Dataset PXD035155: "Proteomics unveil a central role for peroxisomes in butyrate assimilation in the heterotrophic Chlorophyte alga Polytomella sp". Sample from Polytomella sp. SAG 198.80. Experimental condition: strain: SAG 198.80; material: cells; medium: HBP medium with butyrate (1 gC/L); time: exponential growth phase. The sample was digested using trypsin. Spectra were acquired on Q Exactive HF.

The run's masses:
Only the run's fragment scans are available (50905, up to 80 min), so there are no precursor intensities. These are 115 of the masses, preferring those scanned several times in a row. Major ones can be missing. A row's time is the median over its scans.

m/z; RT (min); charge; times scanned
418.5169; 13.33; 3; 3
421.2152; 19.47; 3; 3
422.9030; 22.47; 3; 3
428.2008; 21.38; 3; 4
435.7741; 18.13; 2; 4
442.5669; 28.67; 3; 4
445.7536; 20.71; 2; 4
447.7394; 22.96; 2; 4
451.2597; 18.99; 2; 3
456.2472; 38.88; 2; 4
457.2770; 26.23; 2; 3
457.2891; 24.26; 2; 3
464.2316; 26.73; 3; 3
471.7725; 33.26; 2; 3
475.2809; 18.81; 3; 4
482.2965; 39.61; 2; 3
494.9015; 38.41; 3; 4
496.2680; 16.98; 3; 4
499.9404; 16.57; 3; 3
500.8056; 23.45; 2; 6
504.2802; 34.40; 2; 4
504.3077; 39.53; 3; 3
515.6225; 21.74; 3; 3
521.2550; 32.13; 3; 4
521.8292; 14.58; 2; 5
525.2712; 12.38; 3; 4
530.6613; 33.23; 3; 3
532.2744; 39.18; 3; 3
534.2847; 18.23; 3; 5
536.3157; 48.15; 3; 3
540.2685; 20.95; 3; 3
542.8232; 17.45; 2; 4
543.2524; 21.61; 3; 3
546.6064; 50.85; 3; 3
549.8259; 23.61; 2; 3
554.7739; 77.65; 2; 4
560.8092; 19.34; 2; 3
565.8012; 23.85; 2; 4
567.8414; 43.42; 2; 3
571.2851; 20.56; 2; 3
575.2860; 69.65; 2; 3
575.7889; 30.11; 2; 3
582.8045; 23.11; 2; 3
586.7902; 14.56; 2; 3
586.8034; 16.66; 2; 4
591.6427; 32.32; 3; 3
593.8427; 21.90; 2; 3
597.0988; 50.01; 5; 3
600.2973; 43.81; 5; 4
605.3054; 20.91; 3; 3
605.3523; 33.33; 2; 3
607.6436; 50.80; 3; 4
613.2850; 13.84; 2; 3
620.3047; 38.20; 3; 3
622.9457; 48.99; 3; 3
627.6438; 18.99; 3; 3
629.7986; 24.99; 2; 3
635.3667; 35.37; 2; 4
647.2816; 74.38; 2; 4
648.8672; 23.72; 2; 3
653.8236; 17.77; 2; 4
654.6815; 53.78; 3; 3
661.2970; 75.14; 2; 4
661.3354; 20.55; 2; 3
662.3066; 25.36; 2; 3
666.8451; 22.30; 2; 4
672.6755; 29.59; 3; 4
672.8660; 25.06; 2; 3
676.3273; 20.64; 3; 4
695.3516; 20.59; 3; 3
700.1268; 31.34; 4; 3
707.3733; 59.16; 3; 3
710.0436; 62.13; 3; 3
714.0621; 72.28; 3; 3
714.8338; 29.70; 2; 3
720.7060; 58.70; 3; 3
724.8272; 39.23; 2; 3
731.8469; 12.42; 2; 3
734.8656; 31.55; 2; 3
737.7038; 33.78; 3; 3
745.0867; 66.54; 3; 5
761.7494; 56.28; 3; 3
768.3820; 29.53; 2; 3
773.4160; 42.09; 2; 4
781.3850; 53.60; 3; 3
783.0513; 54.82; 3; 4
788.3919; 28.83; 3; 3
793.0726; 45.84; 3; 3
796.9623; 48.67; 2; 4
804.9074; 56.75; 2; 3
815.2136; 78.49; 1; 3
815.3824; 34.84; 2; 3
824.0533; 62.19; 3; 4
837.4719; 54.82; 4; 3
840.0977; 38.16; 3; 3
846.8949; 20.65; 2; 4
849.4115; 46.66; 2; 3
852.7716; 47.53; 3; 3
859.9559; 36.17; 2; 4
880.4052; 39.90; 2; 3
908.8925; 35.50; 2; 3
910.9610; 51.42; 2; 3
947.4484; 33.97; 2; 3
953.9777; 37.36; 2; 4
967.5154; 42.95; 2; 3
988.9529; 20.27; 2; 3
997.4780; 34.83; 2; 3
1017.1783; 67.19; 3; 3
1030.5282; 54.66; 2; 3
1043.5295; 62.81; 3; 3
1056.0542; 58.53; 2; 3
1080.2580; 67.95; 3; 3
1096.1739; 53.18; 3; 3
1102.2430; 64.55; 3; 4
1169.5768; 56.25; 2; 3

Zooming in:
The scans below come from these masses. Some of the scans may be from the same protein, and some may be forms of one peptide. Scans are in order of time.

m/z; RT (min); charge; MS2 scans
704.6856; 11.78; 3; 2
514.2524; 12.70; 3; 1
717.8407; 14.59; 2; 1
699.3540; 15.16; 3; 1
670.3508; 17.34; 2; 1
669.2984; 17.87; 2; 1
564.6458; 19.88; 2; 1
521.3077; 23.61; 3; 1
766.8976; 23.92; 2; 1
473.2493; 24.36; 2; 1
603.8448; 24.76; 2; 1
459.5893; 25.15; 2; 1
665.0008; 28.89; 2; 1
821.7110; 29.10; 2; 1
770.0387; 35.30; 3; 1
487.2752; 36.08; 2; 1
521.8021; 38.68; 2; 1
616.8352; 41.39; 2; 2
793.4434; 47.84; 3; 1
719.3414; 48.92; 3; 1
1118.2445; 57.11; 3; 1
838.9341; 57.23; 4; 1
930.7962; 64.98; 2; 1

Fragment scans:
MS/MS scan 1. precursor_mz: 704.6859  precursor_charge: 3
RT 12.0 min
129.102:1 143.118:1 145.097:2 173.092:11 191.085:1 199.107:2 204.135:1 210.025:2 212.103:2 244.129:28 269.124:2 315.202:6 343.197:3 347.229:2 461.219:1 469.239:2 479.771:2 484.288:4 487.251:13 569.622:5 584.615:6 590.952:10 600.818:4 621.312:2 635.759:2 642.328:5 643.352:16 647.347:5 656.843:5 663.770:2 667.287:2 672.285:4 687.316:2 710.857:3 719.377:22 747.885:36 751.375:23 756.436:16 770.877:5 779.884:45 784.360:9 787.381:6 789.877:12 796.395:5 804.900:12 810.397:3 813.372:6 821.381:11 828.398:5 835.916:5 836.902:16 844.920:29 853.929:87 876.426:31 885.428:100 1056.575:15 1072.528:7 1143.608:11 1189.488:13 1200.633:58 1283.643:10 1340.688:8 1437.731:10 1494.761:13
Peak labels: 204.135 -> y2 +GK, 487.251 -> y5 +PGE, 643.352 -> y6 +R, 756.436 -> y7 +I, 1056.575 -> y10 +SNV, 1143.608 -> y11 +S, 1200.633 -> y12 +G, 600.818 -> y12^2, 751.375 -> y15^2 +PGM[Oxidation], 779.884 -> y16^2 +G, 836.902 -> y17^2 +N, 885.428 -> y18^2 +P, 173.092 -> b2 +TA, 244.129 -> b3 +A, 343.197 -> b4 +V, 129.102 -> y1-18, 469.239 -> y5-18, 1340.688 -> y14-64, 719.377 -> y15-64^2, 1494.761 -> y16-64, 747.885 -> y16-64^2, 770.877 -> y16-18^2, 828.398 -> y17-17^2, 876.426 -> y18-18^2, 804.900 -> b17-17^2, 145.097 -> a2, 315.202 -> a4, 212.103 -> int. PN, 269.124 -> int. PNG
Rank 1: TAAVPNGPGM[Oxidation]GSSNVIRPGEGK - 0.98

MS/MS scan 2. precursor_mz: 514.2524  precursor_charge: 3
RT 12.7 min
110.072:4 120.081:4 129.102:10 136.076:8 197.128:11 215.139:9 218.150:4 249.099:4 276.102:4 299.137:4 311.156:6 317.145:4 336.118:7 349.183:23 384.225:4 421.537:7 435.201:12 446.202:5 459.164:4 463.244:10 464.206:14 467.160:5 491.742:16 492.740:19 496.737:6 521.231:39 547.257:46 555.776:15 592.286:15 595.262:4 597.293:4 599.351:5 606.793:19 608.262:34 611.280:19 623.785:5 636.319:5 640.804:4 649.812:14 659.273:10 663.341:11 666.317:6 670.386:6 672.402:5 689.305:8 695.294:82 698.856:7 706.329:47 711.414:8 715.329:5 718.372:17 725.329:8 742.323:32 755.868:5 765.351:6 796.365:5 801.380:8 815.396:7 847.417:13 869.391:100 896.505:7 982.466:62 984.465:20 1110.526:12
Peak labels: no assignments
Rank 1: unassigned

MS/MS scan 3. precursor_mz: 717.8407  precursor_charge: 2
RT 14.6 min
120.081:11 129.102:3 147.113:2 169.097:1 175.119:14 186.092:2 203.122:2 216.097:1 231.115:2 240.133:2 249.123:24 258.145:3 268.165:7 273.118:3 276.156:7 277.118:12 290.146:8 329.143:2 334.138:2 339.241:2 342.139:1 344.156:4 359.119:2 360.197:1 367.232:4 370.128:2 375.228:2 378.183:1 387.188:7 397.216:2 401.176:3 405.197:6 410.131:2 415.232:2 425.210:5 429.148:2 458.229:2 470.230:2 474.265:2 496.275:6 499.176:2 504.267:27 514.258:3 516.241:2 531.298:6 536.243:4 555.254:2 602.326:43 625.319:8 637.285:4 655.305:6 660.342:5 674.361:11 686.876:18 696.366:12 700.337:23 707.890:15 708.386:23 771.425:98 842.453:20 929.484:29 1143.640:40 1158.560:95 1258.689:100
Peak labels: 147.113 -> y1 +K, 276.156 -> y2 +E, 405.197 -> y3 +E, 504.267 -> y4 +V, 674.361 -> y6 +AV, 771.425 -> y7 +P, 842.453 -> y8 +A, 929.484 -> y9 +S, 1158.560 -> y12 +GGD, 277.118 -> b2 +FE, 334.138 -> b3 +G, 129.102 -> y1-18, 258.145 -> y2-18, 387.188 -> y3-18, 514.258 -> y10-17^2, 249.123 -> a2, 169.097 -> int. AP, 240.133 -> int. APA, 268.165 -> int. PAV, 359.119 -> int. EGGD, 367.232 -> int. PAVV, 496.275 -> int. PAVVE, 625.319 -> int. PAVVEE, 120.081 -> imm F
Rank 1: FEGGDSAPAVVEEK - 0.99

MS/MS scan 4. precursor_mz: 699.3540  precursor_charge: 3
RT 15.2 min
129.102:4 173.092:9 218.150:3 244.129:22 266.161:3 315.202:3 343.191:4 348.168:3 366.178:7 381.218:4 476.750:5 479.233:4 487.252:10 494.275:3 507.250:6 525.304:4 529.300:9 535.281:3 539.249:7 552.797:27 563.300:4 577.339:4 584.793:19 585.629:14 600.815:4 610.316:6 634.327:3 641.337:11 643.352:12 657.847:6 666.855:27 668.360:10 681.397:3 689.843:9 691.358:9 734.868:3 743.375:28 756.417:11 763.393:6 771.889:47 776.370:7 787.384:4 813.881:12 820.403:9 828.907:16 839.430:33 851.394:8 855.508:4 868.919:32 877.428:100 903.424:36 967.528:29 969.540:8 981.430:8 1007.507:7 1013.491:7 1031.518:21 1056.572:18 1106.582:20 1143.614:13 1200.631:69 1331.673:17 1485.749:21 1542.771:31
Against scan 1, the neutral mass is about 16.00 Da lighter. Shared peaks include scan 1's b3, b4, y5, y6, y10, y11, y12 and y12^2. Shifted by that mass, divided by the ion's charge: scan 1's y15^2 to 743.375, y16^2 to 771.889, y17^2 to 828.907, y18^2 to 877.428.
Peak labels: 487.252 -> y5, 643.352 -> y6 +R, 855.508 -> y8 +VI, 969.540 -> y9 +N, 1056.572 -> y10 +S, 1143.614 -> y11 +S, 1200.631 -> y12 +G, 600.815 -> y12^2, 1331.673 -> y13 +M, 1485.749 -> y15 +PG, 743.375 -> y15^2, 1542.771 -> y16 +G, 771.889 -> y16^2, 828.907 -> y17^2 +N, 877.428 -> y18^2 +P, 173.092 -> b2 +TA, 244.129 -> b3 +A, 343.191 -> b4 +V, 129.102 -> y1-18, 563.300 -> y11-18^2, 734.868 -> y15-17^2, 820.403 -> y17-17^2, 868.919 -> y18-17^2, 315.202 -> a4, 366.178 -> int. PNGP
Rank 1: TAAVPNGPGMGSSNVIRPGEGK - 0.99

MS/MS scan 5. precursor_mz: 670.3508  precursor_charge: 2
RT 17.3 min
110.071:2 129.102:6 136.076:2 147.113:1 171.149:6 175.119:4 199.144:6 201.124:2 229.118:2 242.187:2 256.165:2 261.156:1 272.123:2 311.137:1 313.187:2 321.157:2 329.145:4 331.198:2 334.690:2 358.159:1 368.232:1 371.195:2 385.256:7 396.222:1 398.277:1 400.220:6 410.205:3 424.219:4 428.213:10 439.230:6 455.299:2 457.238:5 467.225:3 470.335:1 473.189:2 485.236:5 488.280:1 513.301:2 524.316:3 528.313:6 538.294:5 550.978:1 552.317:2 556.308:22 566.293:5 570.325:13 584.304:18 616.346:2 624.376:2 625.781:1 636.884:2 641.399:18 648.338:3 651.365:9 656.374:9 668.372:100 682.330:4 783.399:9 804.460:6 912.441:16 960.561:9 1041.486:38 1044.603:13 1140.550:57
Peak labels: 175.119 -> y1 +R, 385.256 -> y3 +PL, 668.372 -> y6 +PGE, 334.690 -> y6^2, 783.399 -> y7 +D, 912.441 -> y8 +E, 1041.486 -> y9 +E, 1140.550 -> y10 +V, 199.144 -> b2 +VV, 368.232 -> y3-17, 171.149 -> a2, 201.124 -> int. VE-28, 229.118 -> int. VE, 358.159 -> int. VEE, 473.189 -> int. VEED
Rank 1: VVVEEDPGEPLR picked at isotope +1 - 0.99

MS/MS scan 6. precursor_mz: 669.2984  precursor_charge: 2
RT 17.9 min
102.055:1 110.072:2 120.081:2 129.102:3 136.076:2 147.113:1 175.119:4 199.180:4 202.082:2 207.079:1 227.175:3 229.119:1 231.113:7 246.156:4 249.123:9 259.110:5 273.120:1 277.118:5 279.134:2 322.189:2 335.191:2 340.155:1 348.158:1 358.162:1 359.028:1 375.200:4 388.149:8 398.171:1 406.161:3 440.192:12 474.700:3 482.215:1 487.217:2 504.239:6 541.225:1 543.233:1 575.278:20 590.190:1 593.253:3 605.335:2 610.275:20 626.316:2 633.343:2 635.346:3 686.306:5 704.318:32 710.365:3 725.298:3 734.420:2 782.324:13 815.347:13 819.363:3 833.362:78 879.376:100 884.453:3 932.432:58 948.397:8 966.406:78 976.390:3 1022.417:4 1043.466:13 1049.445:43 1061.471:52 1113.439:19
Peak labels: 175.119 -> y1 +R, 246.156 -> y2 +A, 375.200 -> y3 +E, 504.239 -> y4 +E, 575.278 -> y5 +A, 704.318 -> y6 +E, 833.362 -> y7 +E, 932.432 -> y8 +V, 1061.471 -> y9 +E, 277.118 -> b2 +EF, 406.161 -> b3 +E, 279.134 -> y5-18^2, 686.306 -> y6-18, 815.347 -> y7-18, 1043.466 -> y9-18, 259.110 -> b2-18, 388.149 -> b3-18, 487.217 -> b4-18, 102.055 -> a1, 249.123 -> a2, 229.119 -> int. EV, 358.162 -> int. EVE, 120.081 -> imm F
Rank 1: EFEVEEAEEAR - 0.99

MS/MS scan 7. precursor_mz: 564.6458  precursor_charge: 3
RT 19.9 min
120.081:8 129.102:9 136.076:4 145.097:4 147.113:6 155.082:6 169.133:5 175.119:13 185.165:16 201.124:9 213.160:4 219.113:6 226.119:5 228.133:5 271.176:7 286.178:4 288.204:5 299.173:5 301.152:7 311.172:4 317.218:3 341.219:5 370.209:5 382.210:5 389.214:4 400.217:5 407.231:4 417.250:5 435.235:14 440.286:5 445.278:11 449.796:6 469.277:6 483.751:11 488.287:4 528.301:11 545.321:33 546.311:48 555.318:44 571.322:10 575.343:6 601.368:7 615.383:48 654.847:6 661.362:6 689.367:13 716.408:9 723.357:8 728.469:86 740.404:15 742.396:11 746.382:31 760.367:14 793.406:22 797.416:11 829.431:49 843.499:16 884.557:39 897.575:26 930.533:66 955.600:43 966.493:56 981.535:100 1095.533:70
Peak labels: 175.119 -> y1 +R, 435.235 -> y3 +PY, 742.396 -> y6 +GHI, 829.431 -> y7 +S, 966.493 -> y8 +H, 483.751 -> y8^2, 1095.533 -> y9 +E, 213.160 -> b2 +VI, 185.165 -> a2, 286.178 -> int. ITA, 136.076 -> imm Y
Rank 1: VITALVEHSGHIPYR - 0.99

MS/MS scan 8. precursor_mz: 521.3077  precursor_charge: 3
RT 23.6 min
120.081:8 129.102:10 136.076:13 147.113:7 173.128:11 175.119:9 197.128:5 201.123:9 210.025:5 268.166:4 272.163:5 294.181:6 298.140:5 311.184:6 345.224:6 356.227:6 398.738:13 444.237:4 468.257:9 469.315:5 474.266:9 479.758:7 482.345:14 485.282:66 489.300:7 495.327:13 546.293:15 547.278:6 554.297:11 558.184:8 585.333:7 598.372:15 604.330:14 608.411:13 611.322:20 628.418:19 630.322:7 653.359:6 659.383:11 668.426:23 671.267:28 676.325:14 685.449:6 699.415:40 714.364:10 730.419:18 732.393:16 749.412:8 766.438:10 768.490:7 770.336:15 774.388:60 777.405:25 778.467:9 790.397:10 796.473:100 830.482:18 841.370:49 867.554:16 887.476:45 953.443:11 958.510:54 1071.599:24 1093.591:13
Peak labels: 175.119 -> y1 +R, 485.282 -> y4 +PNV, 598.372 -> y5 +I, 699.415 -> y6 +T, 796.473 -> y7 +P, 398.738 -> y7^2, 1093.591 -> y10 +PAE, 356.227 -> b3 +LNK, 469.315 -> b4 +L, 766.438 -> b7 +PAE, 468.257 -> y4-17, 778.467 -> y7-18, 659.383 -> y12-17^2, 749.412 -> b7-17, 474.266 -> b9-17^2, 298.140 -> int. PAE
Rank 1: LNKLPAEPTIPNVR - 0.99
Another precursor seems to contribute: SGSTGPLAIYHEGLR, 3+, precursor 519.94. Ions: 345.224 -> y3, 611.322 -> y5, 774.388 -> y6, 887.476 -> y7, 958.510 -> y8, 1071.599 -> y9

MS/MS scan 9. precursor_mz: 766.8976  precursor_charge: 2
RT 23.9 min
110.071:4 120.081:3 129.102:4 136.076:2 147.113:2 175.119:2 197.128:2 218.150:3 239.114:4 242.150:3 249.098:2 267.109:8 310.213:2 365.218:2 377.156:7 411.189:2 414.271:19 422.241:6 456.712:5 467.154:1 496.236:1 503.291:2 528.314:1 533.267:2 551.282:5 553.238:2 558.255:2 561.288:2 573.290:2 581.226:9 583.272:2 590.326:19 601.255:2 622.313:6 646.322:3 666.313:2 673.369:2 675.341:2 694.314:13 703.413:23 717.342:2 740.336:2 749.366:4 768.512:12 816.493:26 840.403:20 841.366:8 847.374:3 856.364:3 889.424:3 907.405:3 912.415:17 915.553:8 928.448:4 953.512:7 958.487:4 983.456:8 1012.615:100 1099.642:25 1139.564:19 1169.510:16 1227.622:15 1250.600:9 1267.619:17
Peak labels: 175.119 -> y1 +R, 503.291 -> y4 +TIN, 590.326 -> y5 +S, 703.413 -> y6 +I, 816.493 -> y7 +I, 915.553 -> y8 +V, 1012.615 -> y9 +P, 1099.642 -> y10 +S, 310.213 -> int. PVI
Rank 1: SDSGSSPVIISTINR - 0.99
Another precursor seems to contribute: HEQGEIFAAEGFAK, 2+, precursor 767.37. Ions: 147.113 -> y1, 218.150 -> y2, 267.109 -> b2, 365.218 -> y3, 422.241 -> y4, 551.282 -> y5, 694.314 -> b6, 912.415 -> b8, 953.512 -> y9, 983.456 -> b9

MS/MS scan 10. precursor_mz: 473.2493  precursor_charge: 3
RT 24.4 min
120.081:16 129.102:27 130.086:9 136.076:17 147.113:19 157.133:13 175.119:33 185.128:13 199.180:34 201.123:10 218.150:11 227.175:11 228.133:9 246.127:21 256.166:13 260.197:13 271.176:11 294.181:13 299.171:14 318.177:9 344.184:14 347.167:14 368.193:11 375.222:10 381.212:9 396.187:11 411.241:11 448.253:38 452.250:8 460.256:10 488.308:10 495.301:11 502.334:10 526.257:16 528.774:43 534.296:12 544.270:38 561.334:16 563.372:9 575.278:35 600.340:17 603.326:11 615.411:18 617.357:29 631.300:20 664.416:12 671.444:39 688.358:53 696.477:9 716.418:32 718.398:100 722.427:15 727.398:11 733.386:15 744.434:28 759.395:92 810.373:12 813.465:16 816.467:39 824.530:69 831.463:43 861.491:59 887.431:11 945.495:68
Peak labels: no assignments
Rank 1: unassigned

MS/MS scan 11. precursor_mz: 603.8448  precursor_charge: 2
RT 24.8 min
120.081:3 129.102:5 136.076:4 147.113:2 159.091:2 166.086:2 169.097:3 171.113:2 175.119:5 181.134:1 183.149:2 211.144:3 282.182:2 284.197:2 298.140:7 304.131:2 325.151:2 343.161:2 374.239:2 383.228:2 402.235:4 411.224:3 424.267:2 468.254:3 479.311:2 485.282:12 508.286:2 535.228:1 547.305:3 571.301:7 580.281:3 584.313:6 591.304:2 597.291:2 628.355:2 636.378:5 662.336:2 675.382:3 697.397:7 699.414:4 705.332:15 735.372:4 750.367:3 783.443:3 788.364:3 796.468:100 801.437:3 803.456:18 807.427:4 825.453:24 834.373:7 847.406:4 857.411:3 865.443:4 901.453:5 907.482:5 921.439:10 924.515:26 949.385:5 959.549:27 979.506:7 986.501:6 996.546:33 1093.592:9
Against scan 8, this peptide measures about 355.23 Da lighter. Recurring here: scan 8's y1, y4, y6, y7 and y10.
Peak labels: 175.119 -> y1 +R, 485.282 -> y4 +PNV, 699.414 -> y6 +TI, 796.468 -> y7 +P, 996.546 -> y9 +AE, 1093.592 -> y10 +P, 547.305 -> y10^2, 211.144 -> b2 +LP, 282.182 -> b3 +A, 411.224 -> b4 +E, 468.254 -> y4-17, 183.149 -> a2, 383.228 -> a4, 169.097 -> int. PA, 298.140 -> int. PAE
Rank 1: LPAEPTIPNVR - 0.99

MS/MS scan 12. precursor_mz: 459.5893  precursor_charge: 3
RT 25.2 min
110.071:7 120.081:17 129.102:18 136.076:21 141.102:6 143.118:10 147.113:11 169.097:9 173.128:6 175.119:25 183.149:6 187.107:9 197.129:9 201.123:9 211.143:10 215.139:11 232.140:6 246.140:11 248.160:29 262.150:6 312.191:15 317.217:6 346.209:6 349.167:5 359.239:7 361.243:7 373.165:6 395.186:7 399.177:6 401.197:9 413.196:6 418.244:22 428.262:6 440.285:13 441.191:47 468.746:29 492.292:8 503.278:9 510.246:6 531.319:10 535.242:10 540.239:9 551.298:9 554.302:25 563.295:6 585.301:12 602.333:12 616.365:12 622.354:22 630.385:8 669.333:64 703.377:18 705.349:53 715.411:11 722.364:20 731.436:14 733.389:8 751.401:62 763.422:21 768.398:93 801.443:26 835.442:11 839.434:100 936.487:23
Peak labels: 175.119 -> y1 +R, 554.302 -> y4 +EIH, 669.333 -> y5 +D, 768.398 -> y6 +V, 839.434 -> y7 +A, 936.487 -> y8 +P, 468.746 -> y8^2, 215.139 -> a2, 110.071 -> imm H
Rank 1: EIVVPAVDEIHR - 0.99

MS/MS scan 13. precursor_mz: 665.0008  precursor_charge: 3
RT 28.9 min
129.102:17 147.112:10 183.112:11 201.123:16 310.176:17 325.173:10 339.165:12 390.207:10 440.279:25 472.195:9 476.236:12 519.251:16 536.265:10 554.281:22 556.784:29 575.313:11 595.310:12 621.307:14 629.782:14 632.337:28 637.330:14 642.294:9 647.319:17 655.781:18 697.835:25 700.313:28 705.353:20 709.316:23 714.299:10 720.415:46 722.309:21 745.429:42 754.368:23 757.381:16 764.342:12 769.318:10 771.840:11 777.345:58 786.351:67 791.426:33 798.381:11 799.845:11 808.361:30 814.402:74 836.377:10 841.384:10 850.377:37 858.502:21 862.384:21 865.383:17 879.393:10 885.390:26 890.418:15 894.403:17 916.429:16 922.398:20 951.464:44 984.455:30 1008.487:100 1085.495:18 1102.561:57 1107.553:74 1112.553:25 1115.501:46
Peak labels: 147.112 -> y1 +K, 310.176 -> y2 +Y, 757.381 -> y7, 814.402 -> y8 +G, 951.464 -> y9 +H, 476.236 -> y9^2, 1008.487 -> y10 +G, 1107.553 -> y11 +V, 554.281 -> y11^2, 647.319 -> y12^2 +W, 129.102 -> y1-18, 339.165 -> b3-18, 201.123 -> a2
Rank 1: EVQQLTWVGHGGYGAVYK picked at isotope +1 - 0.85 or EVQQ[Deamidated]LTWVGHGGYGAVYK - 0.10
Either deamidation, or the instrument picked a heavier isotope.

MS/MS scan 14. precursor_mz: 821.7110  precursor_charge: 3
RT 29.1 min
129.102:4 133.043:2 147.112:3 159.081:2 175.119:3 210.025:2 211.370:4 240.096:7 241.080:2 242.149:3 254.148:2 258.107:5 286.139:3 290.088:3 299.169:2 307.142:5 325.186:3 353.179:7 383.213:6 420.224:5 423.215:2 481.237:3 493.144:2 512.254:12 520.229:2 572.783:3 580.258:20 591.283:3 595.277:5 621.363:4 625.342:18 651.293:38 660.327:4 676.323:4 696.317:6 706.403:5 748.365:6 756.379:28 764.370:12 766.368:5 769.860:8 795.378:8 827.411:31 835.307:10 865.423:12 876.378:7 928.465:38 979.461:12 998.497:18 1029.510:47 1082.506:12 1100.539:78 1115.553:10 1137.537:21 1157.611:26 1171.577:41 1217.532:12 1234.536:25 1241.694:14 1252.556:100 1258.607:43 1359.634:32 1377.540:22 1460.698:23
Peak labels: 175.119 -> y1 +R, 383.213 -> y3 +AH, 512.254 -> y4 +E, 625.342 -> y5 +I, 756.379 -> y6 +M, 827.411 -> y7 +A, 928.465 -> y8 +T, 1029.510 -> y9 +T, 1100.539 -> y10 +A, 1171.577 -> y11 +A, 1258.607 -> y12 +S, 1359.634 -> y13 +T, 1460.698 -> y14 +T, 795.378 -> y15^2 +E, 258.107 -> b2 +EQ, 240.096 -> b2-18, 241.080 -> b2-17, 353.179 -> b3-18, 481.237 -> b4-18, 242.149 -> int. QL
Rank 1: EQLQMDQETTSAATTAMIEAHR picked at isotope +1 - 0.85 or EQLQMDQ[Deamidated]ETTSAATTAMIEAHR - 0.10
Either deamidation, or the instrument picked a heavier isotope.

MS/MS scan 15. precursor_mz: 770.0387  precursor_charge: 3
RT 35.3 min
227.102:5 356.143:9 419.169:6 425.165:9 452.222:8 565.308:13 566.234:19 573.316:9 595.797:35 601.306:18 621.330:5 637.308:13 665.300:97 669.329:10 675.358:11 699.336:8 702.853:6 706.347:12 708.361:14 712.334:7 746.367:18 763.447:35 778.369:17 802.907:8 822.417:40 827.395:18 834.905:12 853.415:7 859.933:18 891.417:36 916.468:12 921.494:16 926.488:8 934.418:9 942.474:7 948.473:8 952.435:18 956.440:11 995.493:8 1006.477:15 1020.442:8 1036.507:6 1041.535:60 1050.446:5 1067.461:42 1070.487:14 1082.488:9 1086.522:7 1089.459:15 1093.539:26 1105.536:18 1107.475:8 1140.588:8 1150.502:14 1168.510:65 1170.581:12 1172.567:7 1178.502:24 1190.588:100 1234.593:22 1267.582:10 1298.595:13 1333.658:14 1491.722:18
Peak labels: 621.330 -> y5, 708.361 -> y6 +S, 952.435 -> y8 +ED, 1067.461 -> y9 +D, 1168.510 -> y10 +T, 1267.582 -> y11 +V, 452.222 -> b5, 565.308 -> b6 +I, 763.447 -> b8 +VV, 1041.535 -> b10 +YD, 1140.588 -> b11 +V, 934.418 -> y8-18, 1050.446 -> y9-17, 1150.502 -> y10-18
Rank 1: GSHGIIVVYDVTDEDSFNNVK - 0.90
Another precursor seems to contribute: EAFPGDVFYLHSR, 2+, precursor 769.37. Ions: 675.358 -> y5, 921.494 -> y7, 1093.539 -> y9, 1190.588 -> y10

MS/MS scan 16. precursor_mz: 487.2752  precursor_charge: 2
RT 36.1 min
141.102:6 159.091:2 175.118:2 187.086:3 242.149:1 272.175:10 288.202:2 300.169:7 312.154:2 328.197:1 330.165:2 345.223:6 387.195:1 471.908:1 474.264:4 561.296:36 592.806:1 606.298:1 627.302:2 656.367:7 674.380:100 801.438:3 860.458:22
Peak labels: 175.118 -> y1 +R, 345.223 -> y3 +IG, 474.264 -> y4 +E, 561.296 -> y5 +S, 674.380 -> y6 +L, 860.458 -> y7 +W, 300.169 -> b2 +LW, 328.197 -> y3-17, 656.367 -> y6-18, 272.175 -> a2, 312.154 -> int. LSE-18, 330.165 -> int. LSE, 159.091 -> imm W
Rank 1: LWLSEIGR - 0.99

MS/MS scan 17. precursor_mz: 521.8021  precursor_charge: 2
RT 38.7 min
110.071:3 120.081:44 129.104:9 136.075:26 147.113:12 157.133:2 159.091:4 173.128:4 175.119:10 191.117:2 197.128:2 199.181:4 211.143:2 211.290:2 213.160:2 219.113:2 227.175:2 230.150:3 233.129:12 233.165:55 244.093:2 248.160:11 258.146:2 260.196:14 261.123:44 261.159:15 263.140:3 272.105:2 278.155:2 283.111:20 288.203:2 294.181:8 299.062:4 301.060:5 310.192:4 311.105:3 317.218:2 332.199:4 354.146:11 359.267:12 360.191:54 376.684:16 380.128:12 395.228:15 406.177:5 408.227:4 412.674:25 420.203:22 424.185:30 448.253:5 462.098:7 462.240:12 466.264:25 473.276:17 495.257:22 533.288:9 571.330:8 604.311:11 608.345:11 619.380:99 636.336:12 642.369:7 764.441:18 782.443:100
Peak labels: 147.113 -> y1 +K, 260.196 -> y2 +L, 359.267 -> y3 +V, 619.380 -> y5 +PY, 310.192 -> y5^2, 782.443 -> y6 +Y, 261.159 -> b2 +FL, 233.165 -> a2, 213.160 -> int. VL, 233.129 -> int. YP-28, 261.123 -> int. YP, 263.140 -> int. YV, 360.191 -> int. PYV, 424.185 -> int. YPY, 473.276 -> int. PYVL, 120.081 -> imm F, 136.075 -> imm Y
Rank 1: FLYPYVLK - 0.65

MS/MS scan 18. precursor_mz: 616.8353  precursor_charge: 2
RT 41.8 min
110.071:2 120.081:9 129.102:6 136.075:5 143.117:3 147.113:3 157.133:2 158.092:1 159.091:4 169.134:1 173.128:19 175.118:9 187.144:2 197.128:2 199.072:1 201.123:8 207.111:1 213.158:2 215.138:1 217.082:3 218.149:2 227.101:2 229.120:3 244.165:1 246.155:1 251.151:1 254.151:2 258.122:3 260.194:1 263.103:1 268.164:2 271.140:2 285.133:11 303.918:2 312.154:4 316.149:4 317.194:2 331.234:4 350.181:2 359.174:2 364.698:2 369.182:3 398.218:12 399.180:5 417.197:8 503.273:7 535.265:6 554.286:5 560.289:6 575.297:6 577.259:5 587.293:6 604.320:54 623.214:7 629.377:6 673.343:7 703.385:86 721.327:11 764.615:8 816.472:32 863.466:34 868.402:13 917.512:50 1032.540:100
Peak labels: 175.118 -> y1 +R, 246.155 -> y2 +A, 317.194 -> y3 +A, 503.273 -> y4 +W, 604.320 -> y5 +T, 703.385 -> y6 +V, 816.472 -> y7 +L, 917.512 -> y8 +T, 1032.540 -> y9 +D, 201.123 -> b2 +SL, 316.149 -> b3 +D, 417.197 -> b4 +T, 158.092 -> y1-17, 587.293 -> y5-17, 399.180 -> b4-18, 173.128 -> a2, 187.144 -> int. TL-28, 197.128 -> int. TL-18, 199.072 -> int. DT-18, 213.158 -> int. LV, 215.138 -> int. TL, 217.082 -> int. DT, 258.122 -> int. WA, 159.091 -> imm W
Rank 1: SLDTLVTWAAR - 0.99

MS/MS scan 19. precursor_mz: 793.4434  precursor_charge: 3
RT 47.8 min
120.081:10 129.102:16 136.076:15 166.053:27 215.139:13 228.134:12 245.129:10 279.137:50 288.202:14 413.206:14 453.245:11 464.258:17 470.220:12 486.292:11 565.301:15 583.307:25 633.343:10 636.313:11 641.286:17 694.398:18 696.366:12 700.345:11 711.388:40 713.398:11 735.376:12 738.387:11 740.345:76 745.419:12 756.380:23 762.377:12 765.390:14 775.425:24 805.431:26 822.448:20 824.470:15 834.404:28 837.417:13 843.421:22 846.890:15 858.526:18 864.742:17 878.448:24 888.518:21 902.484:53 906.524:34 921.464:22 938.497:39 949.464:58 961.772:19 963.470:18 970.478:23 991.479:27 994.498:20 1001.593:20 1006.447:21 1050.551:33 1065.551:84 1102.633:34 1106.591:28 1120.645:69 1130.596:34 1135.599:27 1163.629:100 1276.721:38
Peak labels: 166.053 -> y1 +M[Oxidation], 279.137 -> y2 +L, 1102.633 -> y10, 228.134 -> b3 +LGG, 711.388 -> b9, 824.470 -> b10 +L, 938.497 -> b12 +GG, 1163.629 -> b14 +PQ, 1276.721 -> b15 +L, 215.139 -> y2-64, 565.301 -> b8-18, 921.464 -> b12-17, 694.398 -> b16-17^2, 413.206 -> int. PSEV
Rank 1: LGGVGAAGQLGGPQLKPSEVGLILM[Oxidation] - 0.90

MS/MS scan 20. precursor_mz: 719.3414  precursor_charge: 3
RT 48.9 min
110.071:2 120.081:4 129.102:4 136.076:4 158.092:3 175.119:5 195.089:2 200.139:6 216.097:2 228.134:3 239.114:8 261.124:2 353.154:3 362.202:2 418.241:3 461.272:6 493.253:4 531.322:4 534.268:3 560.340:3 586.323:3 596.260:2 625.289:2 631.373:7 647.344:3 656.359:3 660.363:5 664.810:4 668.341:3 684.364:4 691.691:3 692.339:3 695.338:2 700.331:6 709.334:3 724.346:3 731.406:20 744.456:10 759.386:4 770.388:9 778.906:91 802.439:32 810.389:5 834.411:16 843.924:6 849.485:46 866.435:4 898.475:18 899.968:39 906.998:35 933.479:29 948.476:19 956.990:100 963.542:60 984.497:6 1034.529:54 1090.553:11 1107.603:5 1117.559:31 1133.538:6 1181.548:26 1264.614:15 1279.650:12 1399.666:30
Peak labels: 175.119 -> y1 +R, 418.241 -> y3 +KD, 531.322 -> y4 +I, 660.363 -> y5 +E, 731.406 -> y6 +A, 802.439 -> y7 +A, 933.479 -> y8 +M, 1034.529 -> y9 +T, 1181.548 -> y10 +M[Oxidation], 664.810 -> y11^2 +F, 1399.666 -> y12 +A, 700.331 -> y12^2, 1117.559 -> y10-64, 668.341 -> y12-64^2, 158.092 -> a2, 120.081 -> imm F
Rank 1: NATNVEQAFM[Oxidation]TMAAEIKDR - 0.99

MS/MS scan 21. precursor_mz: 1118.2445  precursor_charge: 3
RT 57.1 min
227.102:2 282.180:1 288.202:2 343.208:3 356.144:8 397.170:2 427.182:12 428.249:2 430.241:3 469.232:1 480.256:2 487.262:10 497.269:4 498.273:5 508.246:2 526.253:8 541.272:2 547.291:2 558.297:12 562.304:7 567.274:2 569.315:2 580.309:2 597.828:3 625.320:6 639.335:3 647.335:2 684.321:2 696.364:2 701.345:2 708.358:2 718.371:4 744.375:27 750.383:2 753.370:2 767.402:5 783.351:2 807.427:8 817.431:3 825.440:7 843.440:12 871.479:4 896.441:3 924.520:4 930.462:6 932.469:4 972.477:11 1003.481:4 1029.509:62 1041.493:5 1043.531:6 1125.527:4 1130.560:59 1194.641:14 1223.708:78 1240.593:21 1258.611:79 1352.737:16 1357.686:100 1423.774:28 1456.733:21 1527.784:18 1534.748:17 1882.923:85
Peak labels: 343.208 -> y3 +PAR, 430.241 -> y4 +S, 487.262 -> y5 +G, 558.297 -> y6 +A, 744.375 -> y7 +W, 843.440 -> y8 +V, 972.477 -> y9 +E, 1029.509 -> y10 +G, 1130.560 -> y11 +T, 1258.611 -> y12 +Q, 1456.733 -> y14 +VV, 1527.784 -> y15 +A, 1882.923 -> y18 +PEE, 428.249 -> b4, 639.335 -> b6 +PN, 825.440 -> b8 +SV, 924.520 -> b9 +V, 1194.641 -> b13, 1357.686 -> b14 +Y, 541.272 -> y6-17, 1240.593 -> y12-18, 282.180 -> b3-18, 708.358 -> b7-18, 807.427 -> b8-18, 227.102 -> int. PE, 356.144 -> int. PEE, 427.182 -> int. PEEA, 497.269 -> int. PNSVV, 625.320 -> int. PEEAVV
Rank 1: VTVQPNSVVAAGAYLPEEAVVQTGEVWAGSPAR - 0.99

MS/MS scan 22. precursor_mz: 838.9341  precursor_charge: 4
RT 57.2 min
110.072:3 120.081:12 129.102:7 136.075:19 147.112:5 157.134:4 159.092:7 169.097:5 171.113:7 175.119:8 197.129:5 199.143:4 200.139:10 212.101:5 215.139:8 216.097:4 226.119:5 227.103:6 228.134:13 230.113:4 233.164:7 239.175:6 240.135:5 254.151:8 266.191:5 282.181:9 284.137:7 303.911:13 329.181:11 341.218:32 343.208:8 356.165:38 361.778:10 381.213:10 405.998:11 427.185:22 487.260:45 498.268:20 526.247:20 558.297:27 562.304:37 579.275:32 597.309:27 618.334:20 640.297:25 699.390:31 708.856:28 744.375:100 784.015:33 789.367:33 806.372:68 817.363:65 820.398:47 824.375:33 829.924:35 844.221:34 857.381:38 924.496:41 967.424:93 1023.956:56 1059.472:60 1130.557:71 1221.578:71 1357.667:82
The same neutral mass as scan 21, in a different charge state and at about the same time. Recurring here: scan 21's y3, y5, y6, y7 and y11.
Peak labels: 175.119 -> y1 +R, 343.208 -> y3 +PA, 487.260 -> y5 +GS, 558.297 -> y6 +A, 744.375 -> y7 +W, 1130.557 -> y11, 1357.667 -> y13 +VQ, 924.496 -> b9, 820.398 -> y16-17^2, 282.181 -> b3-18, 216.097 -> int. AGS, 329.181 -> int. TVQ, 341.218 -> int. VVAA, 526.247 -> int. PEEAV, 136.075 -> imm Y, 159.092 -> imm W
Rank 1: VTVQPNSVVAAGAYLPEEAVVQTGEVWAGSPAR - 0.60

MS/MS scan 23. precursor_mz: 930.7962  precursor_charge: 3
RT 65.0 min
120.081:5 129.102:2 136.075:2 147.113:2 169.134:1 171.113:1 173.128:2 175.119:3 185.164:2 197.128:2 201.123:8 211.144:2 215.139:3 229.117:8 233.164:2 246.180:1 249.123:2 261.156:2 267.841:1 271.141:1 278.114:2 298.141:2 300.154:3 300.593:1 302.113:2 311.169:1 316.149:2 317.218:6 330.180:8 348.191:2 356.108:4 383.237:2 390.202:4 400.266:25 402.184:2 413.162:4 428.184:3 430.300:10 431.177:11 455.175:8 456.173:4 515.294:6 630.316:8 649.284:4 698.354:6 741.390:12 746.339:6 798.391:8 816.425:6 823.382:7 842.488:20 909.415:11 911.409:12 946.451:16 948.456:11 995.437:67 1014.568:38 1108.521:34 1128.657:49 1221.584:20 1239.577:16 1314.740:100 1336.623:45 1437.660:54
Peak labels: 175.119 -> y1 +R, 400.266 -> y3 +PK, 515.294 -> y4 +D, 630.316 -> y5 +D, 995.437 -> y8 +SYD, 1108.521 -> y9 +L, 1336.623 -> y11 +DL, 1437.660 -> y12 +T, 1221.584 -> y20^2, 201.123 -> b2 +VT, 348.191 -> b3 +F, 1239.577 -> b10, 383.237 -> y3-17, 330.180 -> b3-18, 173.128 -> a2, 197.128 -> int. LT-18, 215.139 -> int. LT, 229.117 -> int. DL, 249.123 -> int. TF, 390.202 -> int. FLE, 120.081 -> imm F, 136.075 -> imm Y
Rank 1: VTFLELYN[Deamidated]EELTDLLSYDDDPKR picked at isotope +1 - 0.60 or VTFLELYNEELTDLLSYDDDPKR picked at isotope +2 - 0.30
Either deamidation, or the instrument picked a heavier isotope.

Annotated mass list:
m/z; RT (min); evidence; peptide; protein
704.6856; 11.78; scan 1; TAAVPNGPGM[Oxidation]GSSNVIRPGEGK; Uncharacterized protein (A0A7S0UPC8)
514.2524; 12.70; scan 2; no label; -
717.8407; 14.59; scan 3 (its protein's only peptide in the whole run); FEGGDSAPAVVEEK; Cytochrome b5 heme-binding domain-containing protein (A0A7S0ULC0) (rests on one peptide)
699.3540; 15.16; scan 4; TAAVPNGPGMGSSNVIRPGEGK; Uncharacterized protein (A0A7S0UPC8)
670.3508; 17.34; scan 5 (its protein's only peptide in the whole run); VVVEEDPGEPLR picked at isotope +1; COQ3 (rests on one peptide)
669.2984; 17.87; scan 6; EFEVEEAEEAR; Kinesin-like protein (A0A7S0V742)
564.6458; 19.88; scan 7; VITALVEHSGHIPYR; Kinesin-like protein (A0A7S0V742)
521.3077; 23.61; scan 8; LNKLPAEPTIPNVR; Glycylpeptide N-tetradecanoyltransferase (A0A7S0VEK5)
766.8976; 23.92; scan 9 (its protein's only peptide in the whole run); SDSGSSPVIISTINR; COQ3 (rests on one peptide)
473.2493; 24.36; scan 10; no label; -
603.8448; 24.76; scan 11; LPAEPTIPNVR; Glycylpeptide N-tetradecanoyltransferase (A0A7S0VEK5)
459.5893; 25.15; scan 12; EIVVPAVDEIHR; Kinesin-like protein (A0A7S0V742)
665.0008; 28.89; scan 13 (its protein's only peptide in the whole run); EVQQLTWVGHGGYGAVYK picked at isotope +1; Protein kinase domain-containing protein (A0A7S0UQW8) (rests on one peptide)
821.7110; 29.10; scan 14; EQLQMDQETTSAATTAMIEAHR picked at isotope +1; Kinesin-like protein (A0A7S0V742)
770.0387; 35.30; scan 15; GSHGIIVVYDVTDEDSFNNVK; Uncharacterized protein (A0A7S0UPC8)
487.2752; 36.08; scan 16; LWLSEIGR; Uncharacterized protein (A0A7S0UPC8)
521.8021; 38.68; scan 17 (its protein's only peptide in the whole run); FLYPYVLK (uncertain); Peroxisomal membrane protein PEX14 (A0A7S0V2V5), if the peptide is right (rests on one peptide)
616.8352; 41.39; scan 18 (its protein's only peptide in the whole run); SLDTLVTWAAR; CCAAT-binding factor domain-containing protein (A0A7S0VLX7) (rests on one peptide)
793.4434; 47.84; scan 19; LGGVGAAGQLGGPQLKPSEVGLILM[Oxidation]; Glycylpeptide N-tetradecanoyltransferase (A0A7S0VEK5)
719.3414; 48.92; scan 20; NATNVEQAFM[Oxidation]TMAAEIKDR; Uncharacterized protein (A0A7S0UPC8)
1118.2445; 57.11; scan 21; VTVQPNSVVAAGAYLPEEAVVQTGEVWAGSPAR; Uncharacterized protein (A0A7S0VIV4)
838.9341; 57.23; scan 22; VTVQPNSVVAAGAYLPEEAVVQTGEVWAGSPAR (uncertain); Uncharacterized protein (A0A7S0VIV4), if the peptide is right
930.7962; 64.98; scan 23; VTFLELYN[Deamidated]EELTDLLSYDDDPKR picked at isotope +1 (uncertain); Kinesin-like protein (A0A7S0V742)

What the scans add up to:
- Scans 1, 4, 15, 16 and 20: 4 peptides of Uncharacterized protein (PPAR00522_LOCUS4648, A0A7S0UPC8, Polytomella parva). These scans cover residues 80-108 and 154-194 of its 204 residues.
- Scans 5 and 9: 2 peptides of Ubiquinone biosynthesis O-methyltransferase, mitochondrial (COQ3, A0A7S0V4E2, Polytomella parva). These scans cover residues 137-148 and 244-258 of its 353 residues.
- Scans 6, 7, 12, 14 and 23: 5 peptides of Kinesin-like protein (PPAR00522_LOCUS15796, A0A7S0V742, Polytomella parva). These scans cover residues 155-177, 291-305, 417-438, 653-663 and 944-955 of its 991 residues.
- Scans 8, 11 and 19: 3 peptides of Glycylpeptide N-tetradecanoyltransferase (PPAR00522_LOCUS17394, A0A7S0VEK5, Polytomella parva). These scans cover residues 232-245 and 410-434 of its 434 residues.